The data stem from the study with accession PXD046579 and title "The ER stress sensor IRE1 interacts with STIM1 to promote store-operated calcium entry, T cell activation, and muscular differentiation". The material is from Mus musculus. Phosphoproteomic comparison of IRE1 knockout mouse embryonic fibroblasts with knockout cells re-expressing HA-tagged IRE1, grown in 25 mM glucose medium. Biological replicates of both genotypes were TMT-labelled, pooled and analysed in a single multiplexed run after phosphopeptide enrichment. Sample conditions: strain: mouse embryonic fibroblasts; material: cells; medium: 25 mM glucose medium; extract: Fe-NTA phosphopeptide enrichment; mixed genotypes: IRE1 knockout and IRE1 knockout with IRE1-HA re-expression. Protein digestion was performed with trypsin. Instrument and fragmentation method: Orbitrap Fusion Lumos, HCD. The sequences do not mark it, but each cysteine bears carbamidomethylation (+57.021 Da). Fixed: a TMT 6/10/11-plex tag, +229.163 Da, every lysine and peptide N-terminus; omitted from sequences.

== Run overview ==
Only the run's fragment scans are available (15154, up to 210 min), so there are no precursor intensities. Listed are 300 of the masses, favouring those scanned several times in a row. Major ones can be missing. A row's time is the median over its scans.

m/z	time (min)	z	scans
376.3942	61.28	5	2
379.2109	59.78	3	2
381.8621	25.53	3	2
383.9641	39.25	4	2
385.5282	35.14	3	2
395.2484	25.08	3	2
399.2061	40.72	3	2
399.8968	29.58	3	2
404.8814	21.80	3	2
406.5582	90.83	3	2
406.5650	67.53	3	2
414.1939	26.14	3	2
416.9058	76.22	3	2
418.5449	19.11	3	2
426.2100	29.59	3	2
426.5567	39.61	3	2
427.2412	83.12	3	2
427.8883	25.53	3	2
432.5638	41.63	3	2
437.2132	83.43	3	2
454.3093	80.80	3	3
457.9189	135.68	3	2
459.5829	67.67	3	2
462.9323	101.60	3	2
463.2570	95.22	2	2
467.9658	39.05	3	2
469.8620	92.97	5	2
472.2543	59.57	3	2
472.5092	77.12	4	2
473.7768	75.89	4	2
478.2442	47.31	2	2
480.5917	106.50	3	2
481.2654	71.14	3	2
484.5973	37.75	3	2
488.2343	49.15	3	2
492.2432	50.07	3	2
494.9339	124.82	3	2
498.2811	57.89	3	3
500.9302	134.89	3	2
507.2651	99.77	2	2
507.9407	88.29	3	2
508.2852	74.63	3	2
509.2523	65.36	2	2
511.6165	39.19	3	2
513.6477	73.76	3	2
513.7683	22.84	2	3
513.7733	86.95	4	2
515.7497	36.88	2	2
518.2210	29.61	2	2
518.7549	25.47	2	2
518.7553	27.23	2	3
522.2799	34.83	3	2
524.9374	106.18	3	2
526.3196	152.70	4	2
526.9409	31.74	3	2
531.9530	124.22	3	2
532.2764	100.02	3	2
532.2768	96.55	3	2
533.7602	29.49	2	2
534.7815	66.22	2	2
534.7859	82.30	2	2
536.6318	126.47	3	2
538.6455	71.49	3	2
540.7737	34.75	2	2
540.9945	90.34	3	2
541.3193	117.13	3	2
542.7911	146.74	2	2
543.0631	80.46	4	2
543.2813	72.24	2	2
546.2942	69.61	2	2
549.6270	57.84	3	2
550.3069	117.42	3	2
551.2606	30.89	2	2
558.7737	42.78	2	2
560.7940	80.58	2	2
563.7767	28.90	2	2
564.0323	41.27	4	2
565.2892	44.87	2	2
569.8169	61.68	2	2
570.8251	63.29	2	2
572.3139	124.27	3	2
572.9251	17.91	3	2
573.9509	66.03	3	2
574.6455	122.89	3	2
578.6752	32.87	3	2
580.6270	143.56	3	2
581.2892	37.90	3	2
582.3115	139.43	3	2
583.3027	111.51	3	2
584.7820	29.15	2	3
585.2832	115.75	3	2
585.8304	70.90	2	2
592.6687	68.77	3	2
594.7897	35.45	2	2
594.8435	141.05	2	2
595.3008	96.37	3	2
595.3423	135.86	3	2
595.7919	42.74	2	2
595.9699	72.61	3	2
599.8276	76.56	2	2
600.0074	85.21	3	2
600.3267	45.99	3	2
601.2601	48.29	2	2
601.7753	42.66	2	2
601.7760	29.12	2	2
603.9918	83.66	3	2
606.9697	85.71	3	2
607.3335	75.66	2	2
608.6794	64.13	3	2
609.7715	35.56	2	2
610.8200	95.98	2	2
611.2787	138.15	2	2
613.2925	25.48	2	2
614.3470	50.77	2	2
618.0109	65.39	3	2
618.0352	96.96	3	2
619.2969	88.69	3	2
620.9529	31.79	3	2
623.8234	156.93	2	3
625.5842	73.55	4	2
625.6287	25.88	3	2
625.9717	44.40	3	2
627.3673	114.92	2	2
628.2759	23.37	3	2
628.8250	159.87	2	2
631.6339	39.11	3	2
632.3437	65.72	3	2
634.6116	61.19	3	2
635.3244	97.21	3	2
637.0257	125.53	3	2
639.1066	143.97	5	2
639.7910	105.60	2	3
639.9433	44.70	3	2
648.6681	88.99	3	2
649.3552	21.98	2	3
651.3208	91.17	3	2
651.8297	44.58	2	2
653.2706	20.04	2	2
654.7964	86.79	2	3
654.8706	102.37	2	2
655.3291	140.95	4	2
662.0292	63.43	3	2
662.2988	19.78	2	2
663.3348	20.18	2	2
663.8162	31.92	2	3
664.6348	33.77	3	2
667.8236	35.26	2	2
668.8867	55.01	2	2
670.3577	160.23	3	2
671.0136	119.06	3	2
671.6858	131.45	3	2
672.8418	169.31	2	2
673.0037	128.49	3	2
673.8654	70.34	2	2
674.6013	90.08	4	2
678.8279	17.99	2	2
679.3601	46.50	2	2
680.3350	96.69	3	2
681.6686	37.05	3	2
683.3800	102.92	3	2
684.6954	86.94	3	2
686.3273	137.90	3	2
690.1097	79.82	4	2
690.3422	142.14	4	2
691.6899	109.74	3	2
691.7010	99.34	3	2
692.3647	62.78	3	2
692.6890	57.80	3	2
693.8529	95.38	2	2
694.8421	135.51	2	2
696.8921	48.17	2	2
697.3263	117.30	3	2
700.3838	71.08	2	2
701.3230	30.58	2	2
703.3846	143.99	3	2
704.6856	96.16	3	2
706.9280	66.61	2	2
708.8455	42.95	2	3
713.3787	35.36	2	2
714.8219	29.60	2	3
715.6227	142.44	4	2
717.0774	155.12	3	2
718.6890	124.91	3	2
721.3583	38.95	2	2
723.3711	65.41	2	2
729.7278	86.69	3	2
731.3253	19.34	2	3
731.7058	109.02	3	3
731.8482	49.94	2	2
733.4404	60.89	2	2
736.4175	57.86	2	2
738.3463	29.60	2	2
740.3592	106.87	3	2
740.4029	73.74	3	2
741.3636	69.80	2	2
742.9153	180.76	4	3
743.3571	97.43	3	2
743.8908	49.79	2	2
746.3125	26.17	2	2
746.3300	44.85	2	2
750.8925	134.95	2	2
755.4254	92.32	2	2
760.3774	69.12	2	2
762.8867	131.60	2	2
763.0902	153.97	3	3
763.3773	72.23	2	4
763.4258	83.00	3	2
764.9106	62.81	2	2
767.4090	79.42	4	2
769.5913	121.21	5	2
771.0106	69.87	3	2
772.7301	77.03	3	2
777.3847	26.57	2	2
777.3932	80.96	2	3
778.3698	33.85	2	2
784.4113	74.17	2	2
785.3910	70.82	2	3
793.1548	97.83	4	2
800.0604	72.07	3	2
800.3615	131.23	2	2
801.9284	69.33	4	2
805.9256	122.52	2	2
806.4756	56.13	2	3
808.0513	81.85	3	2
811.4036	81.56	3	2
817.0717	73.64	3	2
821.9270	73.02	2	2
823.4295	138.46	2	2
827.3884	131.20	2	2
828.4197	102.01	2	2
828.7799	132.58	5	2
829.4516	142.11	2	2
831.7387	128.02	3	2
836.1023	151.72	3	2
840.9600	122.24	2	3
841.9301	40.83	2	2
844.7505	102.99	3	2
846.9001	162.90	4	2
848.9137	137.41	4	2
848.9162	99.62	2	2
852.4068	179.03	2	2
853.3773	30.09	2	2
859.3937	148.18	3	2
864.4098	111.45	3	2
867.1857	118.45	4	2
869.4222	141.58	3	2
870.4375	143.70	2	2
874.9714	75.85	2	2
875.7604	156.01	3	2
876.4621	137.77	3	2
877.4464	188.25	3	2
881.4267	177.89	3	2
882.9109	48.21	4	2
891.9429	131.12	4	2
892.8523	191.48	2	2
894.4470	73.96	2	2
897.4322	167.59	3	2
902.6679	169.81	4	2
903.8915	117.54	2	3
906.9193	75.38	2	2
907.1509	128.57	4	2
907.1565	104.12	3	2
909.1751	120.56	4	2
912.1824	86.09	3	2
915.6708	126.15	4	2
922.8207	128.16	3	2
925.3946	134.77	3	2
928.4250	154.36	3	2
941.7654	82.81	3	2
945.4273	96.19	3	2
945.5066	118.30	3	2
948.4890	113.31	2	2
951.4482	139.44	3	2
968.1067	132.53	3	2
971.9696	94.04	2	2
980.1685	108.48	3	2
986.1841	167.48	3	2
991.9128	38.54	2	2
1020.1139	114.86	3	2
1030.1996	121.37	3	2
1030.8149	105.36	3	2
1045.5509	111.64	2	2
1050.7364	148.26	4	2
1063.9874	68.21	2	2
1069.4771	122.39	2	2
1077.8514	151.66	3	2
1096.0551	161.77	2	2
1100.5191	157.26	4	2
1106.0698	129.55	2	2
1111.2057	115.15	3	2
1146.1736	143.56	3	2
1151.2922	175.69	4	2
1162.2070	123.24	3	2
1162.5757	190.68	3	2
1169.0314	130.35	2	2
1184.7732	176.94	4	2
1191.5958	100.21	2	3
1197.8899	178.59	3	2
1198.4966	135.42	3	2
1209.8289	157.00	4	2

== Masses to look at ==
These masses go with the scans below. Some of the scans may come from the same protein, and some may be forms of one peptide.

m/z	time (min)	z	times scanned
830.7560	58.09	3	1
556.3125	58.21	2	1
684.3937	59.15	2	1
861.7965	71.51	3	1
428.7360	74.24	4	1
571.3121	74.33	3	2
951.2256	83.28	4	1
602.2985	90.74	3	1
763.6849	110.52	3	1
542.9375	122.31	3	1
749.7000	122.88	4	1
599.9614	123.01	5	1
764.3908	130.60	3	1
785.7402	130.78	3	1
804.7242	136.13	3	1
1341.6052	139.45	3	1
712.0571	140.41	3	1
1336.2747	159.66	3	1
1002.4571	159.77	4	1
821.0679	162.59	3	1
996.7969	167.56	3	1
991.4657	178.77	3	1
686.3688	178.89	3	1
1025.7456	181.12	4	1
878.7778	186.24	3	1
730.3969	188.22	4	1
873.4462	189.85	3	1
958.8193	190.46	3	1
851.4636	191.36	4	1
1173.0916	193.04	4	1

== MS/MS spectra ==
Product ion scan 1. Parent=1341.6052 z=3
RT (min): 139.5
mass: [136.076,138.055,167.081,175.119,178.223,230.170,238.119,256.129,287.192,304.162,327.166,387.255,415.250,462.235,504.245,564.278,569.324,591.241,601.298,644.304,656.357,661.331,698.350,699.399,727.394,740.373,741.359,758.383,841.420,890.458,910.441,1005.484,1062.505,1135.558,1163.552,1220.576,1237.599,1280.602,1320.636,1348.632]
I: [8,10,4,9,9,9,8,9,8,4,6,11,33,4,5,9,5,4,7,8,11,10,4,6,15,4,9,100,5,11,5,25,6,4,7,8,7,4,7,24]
Match: GQPGSAYDGTGQPSAAYLSM[+15.9949]SQGAVANANST[+79.9663]PPPYER [0.70]; else GQPGSAYDGTGQPSAAYLSM[+15.9949]SQGAVANANS[+79.9663]TPPPYER [0.05]; else another sequence or form [0.25]
Protein: RNA-binding protein 14 (Rbm14, Q8C2Q3), if the peptide is right
Interpreted peaks, taking the likeliest candidate: 758.383: y6, 415.250: b2, 1005.484: b8, 1348.632: b12, 727.394: b6, 656.357: b5, 890.458: b7, 387.255: a2, 661.331: y5, 175.119: y1, 741.359: y6-NH3, 564.278: y4, 230.170: intact tag, 256.129: int. PSA, 136.076: Imm-Y, 644.304: y5-NH3, 1220.576: b11, 287.192: b1, 238.119: int. PSA-H2O, 1163.552: b10, 1320.636: a12, 1062.505: b9, 327.166: int. PSAA, 699.399: a6, 569.324: b4, 841.420: y7-H3PO4, 740.373: y6-H2O, 304.162: y2, 591.241: int. PGSAYD, 1135.558: a10

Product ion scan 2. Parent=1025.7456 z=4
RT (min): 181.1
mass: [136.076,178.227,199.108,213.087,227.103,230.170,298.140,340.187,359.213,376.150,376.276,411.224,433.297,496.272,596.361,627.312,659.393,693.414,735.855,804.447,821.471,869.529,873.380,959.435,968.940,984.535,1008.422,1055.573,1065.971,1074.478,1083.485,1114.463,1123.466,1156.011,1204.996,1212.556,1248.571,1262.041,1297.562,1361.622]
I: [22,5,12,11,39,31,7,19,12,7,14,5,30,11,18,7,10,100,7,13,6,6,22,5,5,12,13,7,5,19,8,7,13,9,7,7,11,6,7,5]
Match: EHMMDGVTTRT[+79.9663]FCGTPDYIAPEIIAYQPYGK [0.30]; else EHMMDGVTT[+79.9663]RTFCGTPDYIAPEIIAYQPYGK [0.25]; else EHMMDGVT[+79.9663]TRTFCGTPDYIAPEIIAYQPYGK [0.25]; else EHMMDGVTTRTFCGT[+79.9663]PDYIAPEIIAYQPYGK [0.15]
Protein: Protein kinase C alpha type (Prkca, P20444)
Interpreted peaks, taking the likeliest candidate: 693.414: y4, 227.103: int. PE, 230.170: intact tag, 433.297: y2, 136.076: Imm-Y, 873.380: b5, 1074.478: b17-H3PO4 2+, 340.187: int. PEI, 596.361: y3, 376.276: y1, 1123.466: b17 2+, 1008.422: b15-H2O 2+, 804.447: y5-NH3, 199.108: int. TP, 984.535: y6, 359.213: b1, 496.272: b2, 213.087: int. PD, 1156.011: b18-H3PO4 2+, 1055.573: y7, 298.140: int. APE, 627.312: b3, 1204.996: b18 2+, 1114.463: b17-H2O 2+, 376.150: int. PDY, 1212.556: b19-H3PO4 2+, 735.855: b11-H3PO4 2+, 821.471: y5, 411.224: int. IAPE

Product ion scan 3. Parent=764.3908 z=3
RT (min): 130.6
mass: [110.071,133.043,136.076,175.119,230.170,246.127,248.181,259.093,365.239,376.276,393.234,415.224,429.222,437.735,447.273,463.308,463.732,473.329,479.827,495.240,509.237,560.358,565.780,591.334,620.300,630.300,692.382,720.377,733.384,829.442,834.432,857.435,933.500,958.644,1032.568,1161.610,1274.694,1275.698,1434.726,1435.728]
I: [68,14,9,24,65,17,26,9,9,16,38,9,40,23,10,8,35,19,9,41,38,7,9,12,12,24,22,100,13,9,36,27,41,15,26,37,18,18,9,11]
Match: YPTEHCIEVVTLQSTER [0.99]
Protein: Urokinase plasminogen activator surface receptor (Plaur, P35456)
Interpreted peaks: 720.377: b4, 110.071: Imm-H, 230.170: intact tag, 933.500: y8, 429.222: b5 2+, 393.234: b1, 509.237: b6 2+, 1161.610: y10, 834.432: y7, 857.435: b5, 1032.568: y9, 175.119: y1, 630.300: b8 2+, 692.382: a4, 1275.698: y11 isotope, 1274.694: y11, 133.043: Imm-C(cam), 733.384: y6, 591.334: b3, 620.300: y5, 1435.728: y12 isotope, 136.076: Imm-Y, 565.780: b7 2+, 365.239: a1, 829.442: a5, 1434.726: y12

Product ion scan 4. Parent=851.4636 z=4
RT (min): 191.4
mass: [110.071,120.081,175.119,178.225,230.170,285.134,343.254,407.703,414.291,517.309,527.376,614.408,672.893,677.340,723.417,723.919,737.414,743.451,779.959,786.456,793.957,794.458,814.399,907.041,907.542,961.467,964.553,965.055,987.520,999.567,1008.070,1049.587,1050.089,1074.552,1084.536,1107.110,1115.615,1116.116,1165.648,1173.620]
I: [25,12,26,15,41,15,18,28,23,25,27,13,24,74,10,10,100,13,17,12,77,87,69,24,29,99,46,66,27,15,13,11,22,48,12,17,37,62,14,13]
Match: LALSEEDKEIIIDSTNVIFHCAATVR [0.99]
Protein: Fatty acyl-CoA reductase 1 (Far1, Q922J9)
Interpreted peaks: 737.414: b9 2+, 961.467: y8, 794.458: b10 2+ isotope, 793.957: b10 2+, 677.340: y6, 814.399: y7, 965.055: b13 2+ isotope, 1116.116: b16 2+ isotope, 1074.552: y9, 964.553: b13 2+, 230.170: intact tag, 1115.615: b16 2+, 907.542: b12 2+ isotope, 407.703: y7 2+, 527.376: b3, 987.520: b7, 175.119: y1, 517.309: y5, 110.071: Imm-H, 672.893: b8 2+, 907.041: b12 2+, 414.291: b2, 1050.089: b15-NH3 2+, 343.254: b1, 1107.110: b16-NH3 2+, 285.134: int. FH, 743.451: b5, 614.408: b4, 1173.620: y10, 1008.070: b14 2+, 120.081: Imm-F, 1049.587: b15-H2O 2+

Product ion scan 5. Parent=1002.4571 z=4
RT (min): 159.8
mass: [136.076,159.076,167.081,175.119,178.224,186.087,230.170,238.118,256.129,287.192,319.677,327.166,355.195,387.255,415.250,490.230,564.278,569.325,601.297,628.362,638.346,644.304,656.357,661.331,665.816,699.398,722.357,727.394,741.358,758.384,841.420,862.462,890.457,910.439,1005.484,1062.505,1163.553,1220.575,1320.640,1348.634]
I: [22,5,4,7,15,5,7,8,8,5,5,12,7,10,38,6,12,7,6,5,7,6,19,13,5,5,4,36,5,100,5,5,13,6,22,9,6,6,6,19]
Match: GQPGSAYDGTGQPSAAYLSMSQGAVANANST[+79.9663]PPPYER [0.75]; else GQPGSAYDGTGQPSAAYLSMSQGAVANANS[+79.9663]TPPPYER [0.05]; else another sequence or form [0.20]
Protein: RNA-binding protein 14 (Rbm14, Q8C2Q3), if the peptide is right
Interpreted peaks, taking the likeliest candidate: 758.384: y6, 415.250: b2, 727.394: b6, 136.076: Imm-Y, 1005.484: b8, 656.357: b5, 1348.634: b12, 661.331: y5, 890.457: b7, 564.278: y4, 327.166: int. PSAA, 387.255: a2, 1062.505: b9, 256.129: int. PSA, 238.118: int. PSA-H2O, 230.170: intact tag, 569.325: b4, 175.119: y1, 638.346: b5-H2O, 1320.640: a12, 644.304: y5-NH3, 1163.553: b10, 1220.575: b11, 490.230: int. PSAAY, 741.358: y6-NH3, 699.398: a6, 186.087: int. GQ, 862.462: a7, 628.362: a5, 841.420: y7-H3PO4, 159.076: int. SA, 287.192: b1

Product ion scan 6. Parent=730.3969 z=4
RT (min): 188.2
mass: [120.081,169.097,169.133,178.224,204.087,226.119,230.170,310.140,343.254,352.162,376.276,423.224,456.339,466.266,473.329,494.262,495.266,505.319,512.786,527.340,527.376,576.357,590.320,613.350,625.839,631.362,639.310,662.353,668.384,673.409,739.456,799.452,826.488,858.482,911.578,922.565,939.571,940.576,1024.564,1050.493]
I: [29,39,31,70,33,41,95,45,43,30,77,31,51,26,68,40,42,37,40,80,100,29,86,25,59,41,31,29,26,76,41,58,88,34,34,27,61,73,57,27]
Match: LLAPDSLPPDLAPAPVPQGS[+79.9663]PAEK [0.99]
Protein: Telomerase Cajal body protein 1 (Wrap53, Q8VC51)
Interpreted peaks: 527.376: b3, 230.170: intact tag, 826.488: b6, 376.276: y1, 673.409: y4, 940.576: b7 isotope, 939.571: b7, 799.452: y6-H3PO4, 1024.564: y8-H3PO4, 456.339: b2, 310.140: int. PPD, 343.254: b1, 739.456: b5, 494.262: int. PPDLA, 512.786: y8-H3PO4 2+, 505.319: y2, 911.578: a7, 423.224: int. LPPD, 576.357: y3

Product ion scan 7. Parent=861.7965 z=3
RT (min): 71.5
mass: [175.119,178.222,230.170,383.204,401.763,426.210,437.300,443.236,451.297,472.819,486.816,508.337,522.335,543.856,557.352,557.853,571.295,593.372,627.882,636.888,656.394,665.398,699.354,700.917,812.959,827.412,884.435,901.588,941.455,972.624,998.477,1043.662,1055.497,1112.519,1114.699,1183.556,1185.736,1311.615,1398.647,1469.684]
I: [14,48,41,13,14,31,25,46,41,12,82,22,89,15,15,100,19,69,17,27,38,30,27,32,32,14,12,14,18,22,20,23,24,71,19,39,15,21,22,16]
Match: GKGTVAAAASGAAGGGGGGAGAGAPGGGR [0.99]
Protein: Integrator complex subunit 3 (Ints3, Q7TPD0)
Interpreted peaks: 557.853: b8 2+, 522.335: b7 2+, 486.816: b6 2+, 1112.519: y16, 593.372: b9 2+, 443.236: y5, 230.170: intact tag, 451.297: b5 2+, 1183.556: y17, 656.394: b11-H2O 2+, 812.959: b16-H2O 2+, 700.917: b12 2+, 426.210: y5-NH3, 665.398: b11 2+, 699.354: y9, 636.888: b10 2+, 1055.497: y15, 1043.662: b7, 972.624: b6, 1398.647: y20, 1311.615: y19, 998.477: y14, 571.295: y7, 1114.699: b8, 941.455: y13, 627.882: b10-H2O 2+, 1469.684: y21, 1185.736: b9, 901.588: b5, 827.412: y11, 401.763: b4 2+, 175.119: y1, 884.435: y12

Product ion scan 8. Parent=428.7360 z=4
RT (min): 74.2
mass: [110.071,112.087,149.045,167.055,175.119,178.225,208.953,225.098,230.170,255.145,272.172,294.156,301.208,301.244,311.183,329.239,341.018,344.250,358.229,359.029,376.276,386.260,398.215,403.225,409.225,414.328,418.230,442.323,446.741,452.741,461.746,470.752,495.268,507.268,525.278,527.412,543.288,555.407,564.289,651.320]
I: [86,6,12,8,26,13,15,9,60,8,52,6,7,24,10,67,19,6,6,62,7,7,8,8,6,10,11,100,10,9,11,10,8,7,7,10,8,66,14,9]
Match: VLLHS[+79.9663]PGRPSSPR [0.50]; else VLLHSPGRPSS[+79.9663]PR [0.40]; else VLLHSPGRPS[+79.9663]SPR [0.05]
Protein: PDZ and LIM domain protein 2 (Pdlim2, Q8R1G6)
Interpreted peaks, taking the likeliest candidate: 442.323: b2, 110.071: Imm-H, 329.239: b1, 555.407: b3, 230.170: intact tag, 272.172: y2, 175.119: y1, 301.244: a1, 461.746: y9-H3PO4 2+, 418.230: y8-H2O 2+, 527.412: a3, 414.328: a2, 311.183: int. PGR, 255.145: y2-NH3, 543.288: y5, 495.268: int. PGRPS, 398.215: int. GRPS, 525.278: y5-H2O, 507.268: b7 2+, 112.087: Imm-R-NH3

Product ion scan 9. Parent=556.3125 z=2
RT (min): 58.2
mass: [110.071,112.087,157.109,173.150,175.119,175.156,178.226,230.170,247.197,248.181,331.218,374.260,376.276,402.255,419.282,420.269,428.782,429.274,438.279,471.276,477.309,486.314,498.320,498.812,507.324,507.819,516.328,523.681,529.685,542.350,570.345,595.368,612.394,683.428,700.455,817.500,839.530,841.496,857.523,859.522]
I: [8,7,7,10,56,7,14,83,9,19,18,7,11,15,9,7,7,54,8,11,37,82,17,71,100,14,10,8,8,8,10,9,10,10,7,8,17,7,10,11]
Match: TAS[+79.9663]VLRR [0.95]
Protein: Oxidoreductase NAD-binding domain-containing protein 1 (Oxnad1, Q8VE38)
Interpreted peaks: 507.324: prec-H3PO4 2+, 230.170: intact tag, 175.119: y1, 331.218: b1, 839.530: b6-H3PO4, 402.255: b2, 471.276: b3-H3PO4, 683.428: b5-H3PO4, 612.394: y5-H3PO4, 570.345: b4-H3PO4, 112.087: Imm-R-NH3, 420.269: b6-H3PO4 2+, 374.260: a2, 157.109: y1-H2O

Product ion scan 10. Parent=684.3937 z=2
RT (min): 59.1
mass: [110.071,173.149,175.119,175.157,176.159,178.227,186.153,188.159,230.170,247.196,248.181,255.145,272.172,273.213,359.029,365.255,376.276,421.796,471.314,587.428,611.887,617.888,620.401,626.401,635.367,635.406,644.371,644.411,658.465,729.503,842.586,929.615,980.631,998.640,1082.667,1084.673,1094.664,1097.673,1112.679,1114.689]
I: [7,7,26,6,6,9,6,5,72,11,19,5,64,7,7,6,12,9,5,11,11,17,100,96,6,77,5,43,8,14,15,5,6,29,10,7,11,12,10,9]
Match: KAALSS[+79.9663]PR [0.99]
Protein: Integrator complex subunit 3 (Ints3, Q7TPD0)
Interpreted peaks: 635.406: prec-H3PO4 2+, 230.170: intact tag, 272.172: y2, 998.640: b6-H3PO4, 175.119: y1, 842.586: b4, 729.503: b3, 587.428: b1, 421.796: b4 2+, 658.465: b2, 255.145: y2-NH3, 929.615: b5

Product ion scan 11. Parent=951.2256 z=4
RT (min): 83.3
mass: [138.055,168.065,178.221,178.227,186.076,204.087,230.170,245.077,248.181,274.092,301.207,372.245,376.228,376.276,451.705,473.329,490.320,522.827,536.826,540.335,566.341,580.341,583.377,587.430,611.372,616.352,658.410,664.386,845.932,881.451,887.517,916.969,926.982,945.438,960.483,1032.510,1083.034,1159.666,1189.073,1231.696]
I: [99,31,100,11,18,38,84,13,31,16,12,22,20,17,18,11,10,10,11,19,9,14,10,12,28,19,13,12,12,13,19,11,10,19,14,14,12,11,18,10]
Match: KLS[+79.9663]SSESPAPDTGSSAASGEADTSRPGTQQK [0.30]; else KLSS[+79.9663]SESPAPDTGSSAASGEADTSRPGTQQK [0.25]; else KLSSS[+79.9663]ESPAPDTGSSAASGEADTSRPGTQQK [0.20]; else KLSSSES[+79.9663]PAPDTGSSAASGEADTSRPGTQQK [0.10]
Protein: Kinesin-like protein KIF21A (Kif21a, Q9QXL2)
Interpreted peaks, taking the likeliest candidate: 230.170: intact tag, 887.517: y6, 616.352: y9 2+, 1189.073: y22 2+, 376.276: y1, 580.341: b7-H3PO4 2+, 960.483: y17 2+, 1032.510: y19 2+, 881.451: y15 2+, 1083.034: y20 2+, 845.932: y14 2+, 587.430: b1, 664.386: b9-H3PO4 2+, 916.969: y16 2+, 536.826: b6-H3PO4 2+, 1159.666: b7-H3PO4, 1231.696: y9

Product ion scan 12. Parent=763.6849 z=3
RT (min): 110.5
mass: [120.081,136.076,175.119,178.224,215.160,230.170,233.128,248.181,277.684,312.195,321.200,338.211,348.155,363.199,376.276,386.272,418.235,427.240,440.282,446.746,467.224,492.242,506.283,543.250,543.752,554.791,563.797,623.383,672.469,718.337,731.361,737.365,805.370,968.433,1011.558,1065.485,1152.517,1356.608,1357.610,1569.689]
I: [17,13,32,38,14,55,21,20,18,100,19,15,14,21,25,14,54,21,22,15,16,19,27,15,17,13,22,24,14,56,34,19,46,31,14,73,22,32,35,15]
Match: RAPS[+79.9663]PDGFSPYSPEETSR [0.99]
Protein: Mitogen-activated protein kinase kinase kinase 1 (Map3k1, P53349)
Interpreted peaks: 312.195: b4-H3PO4 2+, 1065.485: y9, 718.337: y6, 230.170: intact tag, 418.235: b6-H3PO4 2+, 805.370: y7, 1357.610: y12 isotope, 175.119: y1, 1356.608: y12, 968.433: y8, 623.383: b4-H3PO4, 1152.517: y10, 563.797: b9-H3PO4 2+, 440.282: b2-NH3, 363.199: y3, 492.242: y4, 737.365: b12-H3PO4 2+, 277.684: b3 2+, 120.081: Imm-F, 467.224: b6 2+, 446.746: b7-H3PO4 2+, 386.272: b1, 348.155: int. SPY, 136.076: Imm-Y

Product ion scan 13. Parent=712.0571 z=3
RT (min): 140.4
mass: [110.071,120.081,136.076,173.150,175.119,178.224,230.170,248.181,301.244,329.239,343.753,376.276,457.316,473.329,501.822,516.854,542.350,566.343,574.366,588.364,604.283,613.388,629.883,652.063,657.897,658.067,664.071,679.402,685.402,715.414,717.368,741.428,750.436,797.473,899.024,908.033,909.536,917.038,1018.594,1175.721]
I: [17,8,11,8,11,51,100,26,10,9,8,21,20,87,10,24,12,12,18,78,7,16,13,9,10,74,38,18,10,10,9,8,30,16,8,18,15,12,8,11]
Match: VKLNFDM[+15.9949]TAS[+79.9663]PK [0.99]
Protein: Protein kinase C binding protein 1 (Zmynd8, Q80Y82)
Interpreted peaks: 230.170: intact tag, 473.329: y2, 588.364: b6 2+, 376.276: y1, 457.316: b4 2+, 679.402: prec-H3PO4 3+, 613.388: y4-H3PO4, 542.350: y3-H3PO4, 1175.721: b6, 301.244: a1, 329.239: b1, 120.081: Imm-F, 343.753: b2 2+

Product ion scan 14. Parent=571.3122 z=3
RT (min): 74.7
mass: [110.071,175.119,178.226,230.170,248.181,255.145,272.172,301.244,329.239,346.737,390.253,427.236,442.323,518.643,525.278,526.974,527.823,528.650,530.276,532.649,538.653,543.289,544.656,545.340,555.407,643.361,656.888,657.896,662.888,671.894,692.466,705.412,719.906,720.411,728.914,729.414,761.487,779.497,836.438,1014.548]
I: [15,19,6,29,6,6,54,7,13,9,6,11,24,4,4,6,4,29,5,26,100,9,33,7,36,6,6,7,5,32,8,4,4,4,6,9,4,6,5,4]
Match: VLLHSPGRPSS[+79.9663]PR [0.90]; else VLLHS[+79.9663]PGRPSSPR [0.05]
Protein: PDZ and LIM domain protein 2 (Pdlim2, Q8R1G6)
Interpreted peaks, taking the likeliest candidate: 538.653: prec-H3PO4 3+, 272.172: y2, 555.407: b3, 671.894: b11-H3PO4 2+, 230.170: intact tag, 442.323: b2, 175.119: y1, 110.071: Imm-H, 329.239: b1, 346.737: b4 2+, 692.466: b4, 301.244: a1, 545.340: b8 2+, 779.497: b5, 390.253: b5 2+, 643.361: y12-H3PO4 2+, 255.145: y2-NH3, 530.276: y10-H3PO4 2+, 525.278: y5-H3PO4, 761.487: b5-H2O

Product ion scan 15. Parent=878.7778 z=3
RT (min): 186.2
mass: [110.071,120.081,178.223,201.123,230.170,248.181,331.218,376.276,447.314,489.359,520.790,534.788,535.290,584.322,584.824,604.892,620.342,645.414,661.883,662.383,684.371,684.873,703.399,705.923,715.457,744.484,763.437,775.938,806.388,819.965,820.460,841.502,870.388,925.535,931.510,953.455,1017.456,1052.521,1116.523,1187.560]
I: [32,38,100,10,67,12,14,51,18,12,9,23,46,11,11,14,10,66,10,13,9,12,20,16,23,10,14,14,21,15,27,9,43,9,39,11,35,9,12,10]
Match: M[+15.9949]SSFGDFVALSDICDVPTAK [0.90]
Protein: Bifunctional purine biosynthesis protein ATIC (Atic, Q9CWJ9)
Interpreted peaks: 230.170: intact tag, 645.414: y4, 376.276: y1, 870.388: b6, 120.081: Imm-F, 1017.456: b7, 806.388: b6-CH4SO, 447.314: y2, 1116.523: b8, 953.455: b7-CH4SO, 1187.560: b9, 744.484: y5, 841.502: y6-H2O, 1052.521: b8-CH4SO

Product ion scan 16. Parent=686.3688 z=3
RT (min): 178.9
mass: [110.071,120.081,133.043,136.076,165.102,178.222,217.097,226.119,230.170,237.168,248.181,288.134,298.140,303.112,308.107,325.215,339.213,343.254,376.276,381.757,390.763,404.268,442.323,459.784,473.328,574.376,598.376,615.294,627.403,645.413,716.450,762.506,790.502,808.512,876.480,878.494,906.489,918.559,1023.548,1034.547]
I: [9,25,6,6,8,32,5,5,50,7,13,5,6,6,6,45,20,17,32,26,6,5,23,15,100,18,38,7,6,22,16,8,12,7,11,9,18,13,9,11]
Match: IVSS[+79.9663]PLQFCAATPK [0.85]; else IVS[+79.9663]SPLQFCAATPK [0.15]
Protein: Little elongation complex subunit 1 (Ice1, E9Q286)
Interpreted peaks, taking the likeliest candidate: 473.328: y2, 230.170: intact tag, 598.376: b4-H3PO4, 376.276: y1, 120.081: Imm-F, 442.323: b2, 645.413: y4, 906.489: b6, 574.376: y3, 343.254: b1, 716.450: y5, 1034.547: b7, 876.480: y6, 878.494: a6, 1023.548: y7, 237.168: y2 2+, 808.512: b6-H3PO4, 303.112: int. CAA, 627.403: y4-H2O, 133.043: Imm-C(cam), 308.107: int. FC

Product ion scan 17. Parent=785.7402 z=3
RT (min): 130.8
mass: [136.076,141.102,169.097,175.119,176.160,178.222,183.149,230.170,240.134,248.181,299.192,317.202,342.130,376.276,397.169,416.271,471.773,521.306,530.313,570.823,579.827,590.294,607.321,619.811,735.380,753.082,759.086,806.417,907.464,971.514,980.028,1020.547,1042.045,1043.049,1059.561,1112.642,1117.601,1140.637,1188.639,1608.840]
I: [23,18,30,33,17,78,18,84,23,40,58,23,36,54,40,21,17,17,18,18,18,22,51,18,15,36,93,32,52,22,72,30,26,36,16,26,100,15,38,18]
Match: S[+79.9663]PPRASYVAPLTAQPATYR [0.98]
Protein: RNA-binding protein 14 (Rbm14, Q8C2Q3)
Interpreted peaks: 1117.601: y10, 230.170: intact tag, 980.028: y18 2+, 907.464: y8, 607.321: y5, 397.169: b1, 1188.639: y11, 753.082: prec-H3PO4 3+, 175.119: y1, 806.417: y7, 169.097: int. AP, 1020.547: y9, 136.076: Imm-Y, 971.514: y18-NH3 2+, 590.294: y5-NH3, 1608.840: y15, 141.102: int. AP-CO, 619.811: b9 2+, 570.823: b9-H3PO4 2+, 1140.637: b9-H3PO4, 735.380: y6

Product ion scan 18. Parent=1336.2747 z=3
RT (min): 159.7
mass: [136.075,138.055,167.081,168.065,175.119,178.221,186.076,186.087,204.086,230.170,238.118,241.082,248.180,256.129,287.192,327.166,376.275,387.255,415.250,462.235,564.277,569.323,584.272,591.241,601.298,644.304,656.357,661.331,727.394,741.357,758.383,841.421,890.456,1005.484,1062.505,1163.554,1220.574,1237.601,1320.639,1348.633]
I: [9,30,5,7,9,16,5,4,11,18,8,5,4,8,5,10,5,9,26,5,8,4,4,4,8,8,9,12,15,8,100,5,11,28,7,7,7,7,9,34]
Match: GQPGSAYDGTGQPSAAYLSMSQGAVANANST[+79.9663]PPPYER [0.70]; else GQPGSAYDGTGQPSAAYLSMSQGAVANANS[+79.9663]TPPPYER [0.05]; else another sequence or form [0.25]
Protein: RNA-binding protein 14 (Rbm14, Q8C2Q3), if the peptide is right
Interpreted peaks, taking the likeliest candidate: 758.383: y6, 1348.633: b12, 1005.484: b8, 415.250: b2, 230.170: intact tag, 727.394: b6, 661.331: y5, 890.456: b7, 327.166: int. PSAA, 1320.639: a12, 175.119: y1, 656.357: b5, 136.075: Imm-Y, 387.255: a2, 256.129: int. PSA, 741.357: y6-NH3, 238.118: int. PSA-H2O, 644.304: y5-NH3, 564.277: y4, 1062.505: b9, 1220.574: b11, 1163.554: b10, 287.192: b1, 841.421: y7-H3PO4, 569.323: b4, 584.272: int. PPPYE, 591.241: int. PGSAYD, 186.087: int. GQ

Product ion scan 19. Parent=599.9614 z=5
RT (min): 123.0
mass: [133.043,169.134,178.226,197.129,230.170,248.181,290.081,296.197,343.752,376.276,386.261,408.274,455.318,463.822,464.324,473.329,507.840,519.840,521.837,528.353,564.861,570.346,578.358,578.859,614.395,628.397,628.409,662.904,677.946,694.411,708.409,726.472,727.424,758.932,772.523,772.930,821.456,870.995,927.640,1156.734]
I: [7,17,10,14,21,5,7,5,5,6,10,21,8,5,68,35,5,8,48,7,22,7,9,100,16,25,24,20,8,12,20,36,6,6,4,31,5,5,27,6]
Match: VKELNNVCEPVVTQPKPK [0.99]
Protein: Heat shock protein 105 kDa (Hsph1, Q61699)
Interpreted peaks: 578.859: b6 2+, 464.324: y4 2+, 521.837: b5 2+, 726.472: y9 2+, 473.329: y2, 772.930: b9 2+, 927.640: y4, 628.397: b7 2+, 628.409: y7 2+, 230.170: intact tag, 408.274: b3 2+, 708.409: b8 2+, 169.134: int. PV-CO, 197.129: int. PV, 519.840: y5-NH3 2+, 455.318: y2-H2O, 677.946: y8 2+, 133.043: Imm-C(cam), 290.081: int. CE, 570.346: b6-NH3 2+, 528.353: y5 2+, 376.276: y1, 343.752: b2 2+, 296.197: int. PVV, 870.995: b11 2+, 821.456: b10 2+

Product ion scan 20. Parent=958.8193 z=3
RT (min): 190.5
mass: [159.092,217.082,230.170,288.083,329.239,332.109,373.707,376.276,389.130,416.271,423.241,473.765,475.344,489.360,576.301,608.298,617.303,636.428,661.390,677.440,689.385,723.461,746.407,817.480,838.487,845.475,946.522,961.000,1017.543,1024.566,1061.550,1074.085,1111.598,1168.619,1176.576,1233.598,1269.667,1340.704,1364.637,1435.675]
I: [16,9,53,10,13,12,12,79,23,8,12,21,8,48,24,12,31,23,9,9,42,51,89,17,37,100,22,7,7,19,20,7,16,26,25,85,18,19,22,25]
Match: VSCLGVTDDGMAVATGSWDSFLK [0.99]
Protein: Guanine nucleotide-binding protein G(I)/G(S)/G(T) subunit beta-2 (Gnb2, P62880) (or a close relative)
Interpreted peaks: 845.475: b6, 746.407: b5, 1233.598: b10, 376.276: y1, 230.170: intact tag, 723.461: y4, 489.360: y2, 689.385: b4, 838.487: y5, 1168.619: y8, 1435.675: b12, 1176.576: b9, 576.301: b3, 636.428: y3, 389.130: int. TDDG, 946.522: b7, 1364.637: b11, 1061.550: b8, 1024.566: y6, 1340.704: y10, 1269.667: y9, 817.480: a6, 159.092: Imm-W, 1111.598: y7, 329.239: b1, 332.109: int. TDD, 288.083: int. DDG, 661.390: a4, 217.082: int. TD, 416.271: b2

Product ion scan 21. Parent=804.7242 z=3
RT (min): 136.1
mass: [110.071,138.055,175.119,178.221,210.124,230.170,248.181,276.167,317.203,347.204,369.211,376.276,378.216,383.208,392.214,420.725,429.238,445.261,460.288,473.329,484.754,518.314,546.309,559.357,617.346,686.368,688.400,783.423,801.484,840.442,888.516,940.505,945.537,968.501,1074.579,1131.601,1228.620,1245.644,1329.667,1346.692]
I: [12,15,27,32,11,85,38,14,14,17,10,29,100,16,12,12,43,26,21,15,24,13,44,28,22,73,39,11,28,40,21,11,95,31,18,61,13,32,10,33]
Match: SQTAS[+79.9663]PGQTNGEGSLEVLATR [0.99]
Protein: PDZ and LIM domain protein 2 (Pdlim2, Q8R1G6)
Interpreted peaks: 945.537: y9, 230.170: intact tag, 686.368: b5-H3PO4, 1131.601: y11, 546.309: b3, 429.238: int. SLEV, 840.442: b7-H3PO4, 688.400: y6, 1346.692: y13, 1245.644: y12, 968.501: b8-H3PO4, 801.484: y7, 559.357: y5, 175.119: y1, 445.261: b2, 617.346: b4, 888.516: y8, 460.288: y4, 1074.579: y10, 347.204: y3, 276.167: y2, 317.203: b1, 1228.620: y12-NH3, 518.314: a3, 783.423: b6-H3PO4, 1329.667: y13-NH3

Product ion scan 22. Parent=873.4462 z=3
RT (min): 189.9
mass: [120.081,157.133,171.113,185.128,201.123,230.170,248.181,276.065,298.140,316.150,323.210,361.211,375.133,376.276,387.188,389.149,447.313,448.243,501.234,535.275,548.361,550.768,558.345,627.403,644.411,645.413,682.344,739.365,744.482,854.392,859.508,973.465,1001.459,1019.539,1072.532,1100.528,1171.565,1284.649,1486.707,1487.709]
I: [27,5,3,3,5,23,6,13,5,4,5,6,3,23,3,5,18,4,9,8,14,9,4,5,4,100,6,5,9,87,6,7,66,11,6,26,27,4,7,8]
Against scan 15, this peptide measures about 15.99 Da lighter. The peaks in common include that scan's y1, y2, y4 and y5. Moved by the same mass: that scan's b6 to 854.392, b7 to 1001.459, b8 to 1100.528, b9 to 1171.565.
Match: MSSFGDFVALSDICDVPTAK [0.99]
Protein: Bifunctional purine biosynthesis protein ATIC (Atic, Q9CWJ9)
Interpreted peaks: 645.413: y4, 854.392: b6, 1001.459: b7, 1171.565: b9, 120.081: Imm-F, 1100.528: b8, 376.276: y1, 230.170: intact tag, 447.313: y2, 548.361: y3, 276.065: int. CD, 1019.539: y7, 744.482: y5, 1487.709: b12 isotope, 535.275: b3, 1486.707: b12, 973.465: a7, 682.344: b4, 361.211: b1, 859.508: y6, 1072.532: a8, 201.123: int. LS, 389.149: int. DIC, 739.365: b5, 627.403: y4-H2O, 298.140: int. LSD-H2O, 157.133: int. AL-CO, 323.210: y4 2+, 448.243: b2, 1284.649: b10, 316.150: int. LSD, 171.113: int. VA, 387.188: int. ALSD, 185.128: int. AL, 375.133: int. CDV

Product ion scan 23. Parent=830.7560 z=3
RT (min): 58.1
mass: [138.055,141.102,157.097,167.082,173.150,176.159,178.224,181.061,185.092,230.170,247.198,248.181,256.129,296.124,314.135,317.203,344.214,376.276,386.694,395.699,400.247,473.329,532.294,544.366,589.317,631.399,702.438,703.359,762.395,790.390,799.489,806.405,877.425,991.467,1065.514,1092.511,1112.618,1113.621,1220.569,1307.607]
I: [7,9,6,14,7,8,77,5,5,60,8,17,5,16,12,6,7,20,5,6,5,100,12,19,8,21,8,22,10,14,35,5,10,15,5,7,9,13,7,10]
Match: SSQGNSSNTQSAPSEPASAPK [0.99]
Protein: Protein kinase C binding protein 1 (Zmynd8, Q80Y82)
Interpreted peaks: 473.329: y2, 230.170: intact tag, 799.489: y6, 703.359: b5, 631.399: y4, 376.276: y1, 544.366: y3, 296.124: int. PSE-H2O, 991.467: b8, 790.390: b6, 167.082: int. PS-H2O, 532.294: b3, 314.135: int. PSE, 877.425: b7, 1307.607: b11, 762.395: a6, 1112.618: y9, 702.438: y5, 589.317: b4, 1220.569: b10, 1092.511: b9, 157.097: int. PS-CO, 317.203: b1, 256.129: int. SAP, 185.092: int. PS, 400.247: y6 2+

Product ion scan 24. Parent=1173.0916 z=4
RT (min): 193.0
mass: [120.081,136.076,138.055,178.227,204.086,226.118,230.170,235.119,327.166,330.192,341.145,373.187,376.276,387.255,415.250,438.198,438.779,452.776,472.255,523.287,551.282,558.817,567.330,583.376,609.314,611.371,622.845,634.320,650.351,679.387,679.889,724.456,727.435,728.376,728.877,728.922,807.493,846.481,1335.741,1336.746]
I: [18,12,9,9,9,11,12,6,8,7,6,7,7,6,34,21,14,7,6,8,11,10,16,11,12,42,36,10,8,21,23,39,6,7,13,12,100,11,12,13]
Match: GQPVLT[+79.9663]PPDQLVIANIDQSDFEGFSYVNPQFVHPILQSAV [0.60]; else another sequence or form [0.40]
Protein: Protein kinase C alpha type (Prkca, P20444), if the peptide is right
Interpreted peaks: 807.493: b6-H3PO4, 611.371: b4, 724.456: b5, 415.250: b2, 438.198: int. PPDQ, 120.081: Imm-F, 1336.746: y12 isotope, 609.314: int. PQFVH, 136.076: Imm-Y, 230.170: intact tag, 1335.741: y12, 846.481: y8-H2O, 583.376: a4, 551.282: int. PPDQL, 226.118: int. QP, 650.351: int. PPDQLV, 373.187: int. PQF, 235.119: int. HP, 387.255: a2, 341.145: int. PDQ, 472.255: int. PQFV, 727.435: y7

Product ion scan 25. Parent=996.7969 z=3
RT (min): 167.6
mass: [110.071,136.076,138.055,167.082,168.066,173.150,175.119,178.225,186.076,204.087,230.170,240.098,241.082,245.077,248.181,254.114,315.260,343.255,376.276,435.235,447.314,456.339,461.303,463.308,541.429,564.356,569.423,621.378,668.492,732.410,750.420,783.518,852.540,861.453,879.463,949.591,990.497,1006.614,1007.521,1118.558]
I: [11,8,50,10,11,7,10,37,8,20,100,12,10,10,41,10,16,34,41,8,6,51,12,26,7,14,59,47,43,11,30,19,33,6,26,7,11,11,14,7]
Match: ILLVDS[+79.9663]PGM[+15.9949]GDGEDEQQEEGTSK [0.99]
Protein: General transcription factor 3C polypeptide 4 (Gtf3c4, Q8BMQ2)
Interpreted peaks: 230.170: intact tag, 569.423: b3, 456.339: b2, 621.378: y4, 668.492: b4, 376.276: y1, 343.255: b1, 852.540: b6-H3PO4, 750.420: y5, 463.308: y2, 879.463: y6, 783.518: b5, 315.260: a1, 564.356: y3, 1007.521: y7, 732.410: y5-H2O, 1006.614: b8-H3PO4, 990.497: y7-NH3, 245.077: int. ED, 1118.558: y8-NH3, 541.429: a3, 949.591: b7-H3PO4, 861.453: y6-H2O

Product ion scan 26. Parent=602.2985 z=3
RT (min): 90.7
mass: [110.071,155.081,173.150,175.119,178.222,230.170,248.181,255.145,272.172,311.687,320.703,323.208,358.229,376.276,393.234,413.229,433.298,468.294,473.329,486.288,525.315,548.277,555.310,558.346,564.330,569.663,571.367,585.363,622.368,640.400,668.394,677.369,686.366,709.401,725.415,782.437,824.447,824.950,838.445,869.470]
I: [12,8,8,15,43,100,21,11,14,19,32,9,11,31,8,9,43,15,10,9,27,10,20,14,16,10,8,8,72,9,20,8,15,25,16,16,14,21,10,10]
Match: QQS[+79.9663]LGGSESPGPVPR [0.99]
Protein: FHF complex subunit HOOK-interacting protein 1B (Fhip1b, Q3U2I3)
Interpreted peaks: 230.170: intact tag, 622.368: y6, 525.315: y5, 709.401: y7, 668.394: b4-H3PO4, 555.310: b3-H3PO4, 311.687: y6 2+, 725.415: b5-H3PO4, 782.437: b6-H3PO4, 175.119: y1, 468.294: y4, 272.172: y2, 255.145: y2-NH3, 358.229: b1, 838.445: y8, 869.470: b7-H3PO4, 486.288: b2, 155.081: int. PG

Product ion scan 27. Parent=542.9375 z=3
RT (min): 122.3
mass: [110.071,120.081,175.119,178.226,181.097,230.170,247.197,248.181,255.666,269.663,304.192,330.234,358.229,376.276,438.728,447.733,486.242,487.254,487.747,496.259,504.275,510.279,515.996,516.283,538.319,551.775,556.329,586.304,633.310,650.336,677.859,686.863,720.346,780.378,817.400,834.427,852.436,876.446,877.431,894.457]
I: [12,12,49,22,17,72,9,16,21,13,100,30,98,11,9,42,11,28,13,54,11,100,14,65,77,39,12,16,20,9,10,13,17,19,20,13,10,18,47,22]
Match: QPT[+79.9663]PPFFGRDR [0.99]
Protein: RNA-binding protein 14 (Rbm14, Q8C2Q3)
Interpreted peaks: 510.279: prec-H3PO4 3+, 358.229: b1, 538.319: b3-H3PO4, 230.170: intact tag, 496.259: y8 2+, 175.119: y1, 877.431: y7-NH3, 447.733: y7 2+, 330.234: a1, 487.254: y8-H2O 2+, 894.457: y7, 633.310: y5-NH3, 780.378: y6-NH3, 876.446: y7-H2O, 720.346: int. PFFGRD, 586.304: y10-H3PO4 2+, 487.747: y8-NH3 2+, 120.081: Imm-F, 486.242: y4-NH3, 677.859: b10-H3PO4 2+, 650.336: y5, 438.728: y7-H2O 2+

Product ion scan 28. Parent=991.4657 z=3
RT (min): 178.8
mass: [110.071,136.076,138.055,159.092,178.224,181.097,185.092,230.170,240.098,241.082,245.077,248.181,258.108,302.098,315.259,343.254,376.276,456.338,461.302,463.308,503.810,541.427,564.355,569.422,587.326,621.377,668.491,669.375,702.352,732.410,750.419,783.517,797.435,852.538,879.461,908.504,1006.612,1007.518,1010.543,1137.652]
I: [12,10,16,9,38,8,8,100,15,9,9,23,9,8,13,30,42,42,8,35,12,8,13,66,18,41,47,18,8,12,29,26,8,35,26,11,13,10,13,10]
Against scan 25, the neutral mass is about 15.99 Da lighter. The peaks in common include scan 25's b5, y1, y2, y3, y4, y5, y6 and y7.
Match: ILLVDS[+79.9663]PGMGDGEDEQQEEGTSK [0.99]
Protein: General transcription factor 3C polypeptide 4 (Gtf3c4, Q8BMQ2)
Interpreted peaks: 230.170: intact tag, 569.422: b3, 668.491: b4, 456.338: b2, 376.276: y1, 621.377: y4, 463.308: y2, 852.538: b6-H3PO4, 343.254: b1, 750.419: y5, 879.461: y6, 783.517: b5, 240.098: int. EQ-H2O, 1006.612: b8-H3PO4, 315.259: a1, 564.355: y3, 732.410: y5-H2O, 1007.518: y7, 1137.652: b9-H3PO4, 245.077: int. ED, 258.108: int. EQ, 302.098: int. DGE, 541.427: a3

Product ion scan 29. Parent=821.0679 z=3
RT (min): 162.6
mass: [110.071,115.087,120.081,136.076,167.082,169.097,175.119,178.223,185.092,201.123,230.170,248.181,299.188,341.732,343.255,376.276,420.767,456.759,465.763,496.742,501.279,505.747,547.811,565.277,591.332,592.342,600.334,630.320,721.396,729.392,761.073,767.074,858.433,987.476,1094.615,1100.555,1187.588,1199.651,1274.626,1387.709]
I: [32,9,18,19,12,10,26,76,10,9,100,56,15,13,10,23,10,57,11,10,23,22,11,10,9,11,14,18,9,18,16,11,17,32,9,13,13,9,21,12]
Match: ARAS[+79.9663]LSDLSSLEEVEGM[+15.9949]SVR [0.80]; else ARASLS[+79.9663]DLSSLEEVEGM[+15.9949]SVR [0.10]
Protein: E3 ubiquitin-protein ligase RNF34 (Rnf34, Q99KR6)
Interpreted peaks, taking the likeliest candidate: 230.170: intact tag, 456.759: b7-H3PO4 2+, 987.476: y9-CH4SO, 175.119: y1, 501.279: y5-CH4SO, 505.747: b7 2+, 1274.626: y12-CH4SO, 729.392: y7-CH4SO, 630.320: y6-CH4SO, 858.433: y8-CH4SO, 299.188: b4-H3PO4 2+, 600.334: b10-H3PO4 2+, 1187.588: y11-CH4SO, 1100.555: y10-CH4SO, 1387.709: y13-CH4SO, 496.742: b7-H2O 2+, 565.277: y5, 1199.651: b10-H3PO4, 721.396: b12-H3PO4 2+

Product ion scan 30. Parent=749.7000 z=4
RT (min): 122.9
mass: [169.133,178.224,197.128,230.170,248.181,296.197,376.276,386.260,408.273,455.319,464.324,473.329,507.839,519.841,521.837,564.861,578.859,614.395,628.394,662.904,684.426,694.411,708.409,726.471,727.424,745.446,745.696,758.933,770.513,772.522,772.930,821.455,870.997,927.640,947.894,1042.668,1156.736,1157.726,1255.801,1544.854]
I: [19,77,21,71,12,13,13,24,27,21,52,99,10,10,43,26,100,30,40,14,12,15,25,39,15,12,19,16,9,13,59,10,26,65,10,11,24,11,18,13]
The same neutral mass as scan 19, at another charge and at about the same time. Recurring here: scan 19's b9 2+, b10 2+, b11 2+, y1, y2, y4, y4 2+ and y9 2+.
Match: VKELNNVCEPVVTQPKPK [0.99]
Protein: Heat shock protein 105 kDa (Hsph1, Q61699)
Interpreted peaks: 578.859: b6 2+, 473.329: y2, 230.170: intact tag, 927.640: y4, 772.930: b9 2+, 464.324: y4 2+, 521.837: b5 2+, 628.394: b7 2+, 726.471: y9 2+, 408.273: b3 2+, 870.997: b11 2+, 708.409: b8 2+, 197.128: int. PV, 455.319: y2-H2O, 169.133: int. PV-CO, 745.696: prec-NH3 4+ isotope, 1544.854: b9, 376.276: y1, 296.197: int. PVV, 684.426: int. TQPK, 745.446: prec-NH3 4+, 1042.668: b5, 519.841: y5-NH3 2+, 821.455: b10 2+

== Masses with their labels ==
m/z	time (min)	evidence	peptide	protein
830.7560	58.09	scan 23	SSQGNSSNTQSAPSEPASAPK	Zmynd8
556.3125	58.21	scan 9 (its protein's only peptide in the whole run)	TAS[+79.9663]VLRR	Oxnad1 (rests on one peptide)
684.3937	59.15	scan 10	KAALSS[+79.9663]PR	Ints3
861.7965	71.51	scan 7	GKGTVAAAASGAAGGGGGGAGAGAPGGGR	Ints3
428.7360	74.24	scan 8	VLLHS[+79.9663]PGRPSSPR (site uncertain)	Pdlim2
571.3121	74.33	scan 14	VLLHSPGRPSS[+79.9663]PR (site uncertain)	Pdlim2
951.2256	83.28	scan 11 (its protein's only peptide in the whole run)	KLS[+79.9663]SSESPAPDTGSSAASGEADTSRPGTQQK (site uncertain)	Kif21a (rests on one peptide)
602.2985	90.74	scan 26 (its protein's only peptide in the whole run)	QQS[+79.9663]LGGSESPGPVPR	Fhip1b (rests on one peptide)
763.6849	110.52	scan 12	RAPS[+79.9663]PDGFSPYSPEETSR	Map3k1
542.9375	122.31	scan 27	QPT[+79.9663]PPFFGRDR	Rbm14
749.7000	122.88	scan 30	VKELNNVCEPVVTQPKPK	Hsph1
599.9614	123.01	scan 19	VKELNNVCEPVVTQPKPK	Hsph1
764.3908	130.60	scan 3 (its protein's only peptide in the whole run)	YPTEHCIEVVTLQSTER	Plaur (rests on one peptide)
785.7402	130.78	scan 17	S[+79.9663]PPRASYVAPLTAQPATYR	Rbm14
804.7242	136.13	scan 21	SQTAS[+79.9663]PGQTNGEGSLEVLATR	Pdlim2
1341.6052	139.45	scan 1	GQPGSAYDGTGQPSAAYLSM[+15.9949]SQGAVANANST[+79.9663]PPPYER (uncertain)	Rbm14, if the peptide is right
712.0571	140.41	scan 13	VKLNFDM[+15.9949]TAS[+79.9663]PK	Zmynd8
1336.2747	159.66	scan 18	GQPGSAYDGTGQPSAAYLSMSQGAVANANST[+79.9663]PPPYER (uncertain)	Rbm14, if the peptide is right
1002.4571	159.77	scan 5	GQPGSAYDGTGQPSAAYLSMSQGAVANANST[+79.9663]PPPYER (uncertain)	Rbm14, if the peptide is right
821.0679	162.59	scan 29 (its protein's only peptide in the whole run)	ARAS[+79.9663]LSDLSSLEEVEGM[+15.9949]SVR (site uncertain)	Rnf34 (rests on one peptide)
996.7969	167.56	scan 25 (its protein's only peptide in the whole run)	ILLVDS[+79.9663]PGM[+15.9949]GDGEDEQQEEGTSK	Gtf3c4 (rests on one peptide)
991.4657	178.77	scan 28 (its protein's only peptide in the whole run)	ILLVDS[+79.9663]PGMGDGEDEQQEEGTSK	Gtf3c4 (rests on one peptide)
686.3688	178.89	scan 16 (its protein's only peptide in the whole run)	IVSS[+79.9663]PLQFCAATPK (site uncertain)	Ice1 (rests on one peptide)
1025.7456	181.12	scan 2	EHMMDGVTTRT[+79.9663]FCGTPDYIAPEIIAYQPYGK (site uncertain)	Prkca
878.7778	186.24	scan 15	M[+15.9949]SSFGDFVALSDICDVPTAK	Atic
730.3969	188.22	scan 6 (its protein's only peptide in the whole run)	LLAPDSLPPDLAPAPVPQGS[+79.9663]PAEK	Wrap53 (rests on one peptide)
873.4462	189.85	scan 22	MSSFGDFVALSDICDVPTAK	Atic
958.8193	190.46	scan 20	VSCLGVTDDGMAVATGSWDSFLK	Gnb2 (or a close relative)
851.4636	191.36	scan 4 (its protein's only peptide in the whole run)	LALSEEDKEIIIDSTNVIFHCAATVR	Far1 (rests on one peptide)
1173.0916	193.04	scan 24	GQPVLT[+79.9663]PPDQLVIANIDQSDFEGFSYVNPQFVHPILQSAV (uncertain)	Prkca, if the peptide is right

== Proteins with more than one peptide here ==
- Scans 7 and 10: 2 peptides of Integrator complex subunit 3 (Ints3, Q7TPD0). These scans cover residues 6-34 and 988-995 of its 1041 residues.
- Scans 8, 14 and 21: 2 peptides of PDZ and LIM domain protein 2 (Pdlim2, Q8R1G6). These scans cover residues 83-103 and 195-207 of its 349 residues.
- Scans 13 and 23: 2 peptides of Protein kinase C binding protein 1 (Zmynd8, Q80Y82). These scans cover residues 421-432 and 1121-1141 of its 1255 residues.
- Scans 17 and 27: 2 peptides of RNA-binding protein 14 (Rbm14, Q8C2Q3). These scans cover residues 204-214 and 220-238 of its 669 residues. Scans 1, 5 and 18 may belong here too.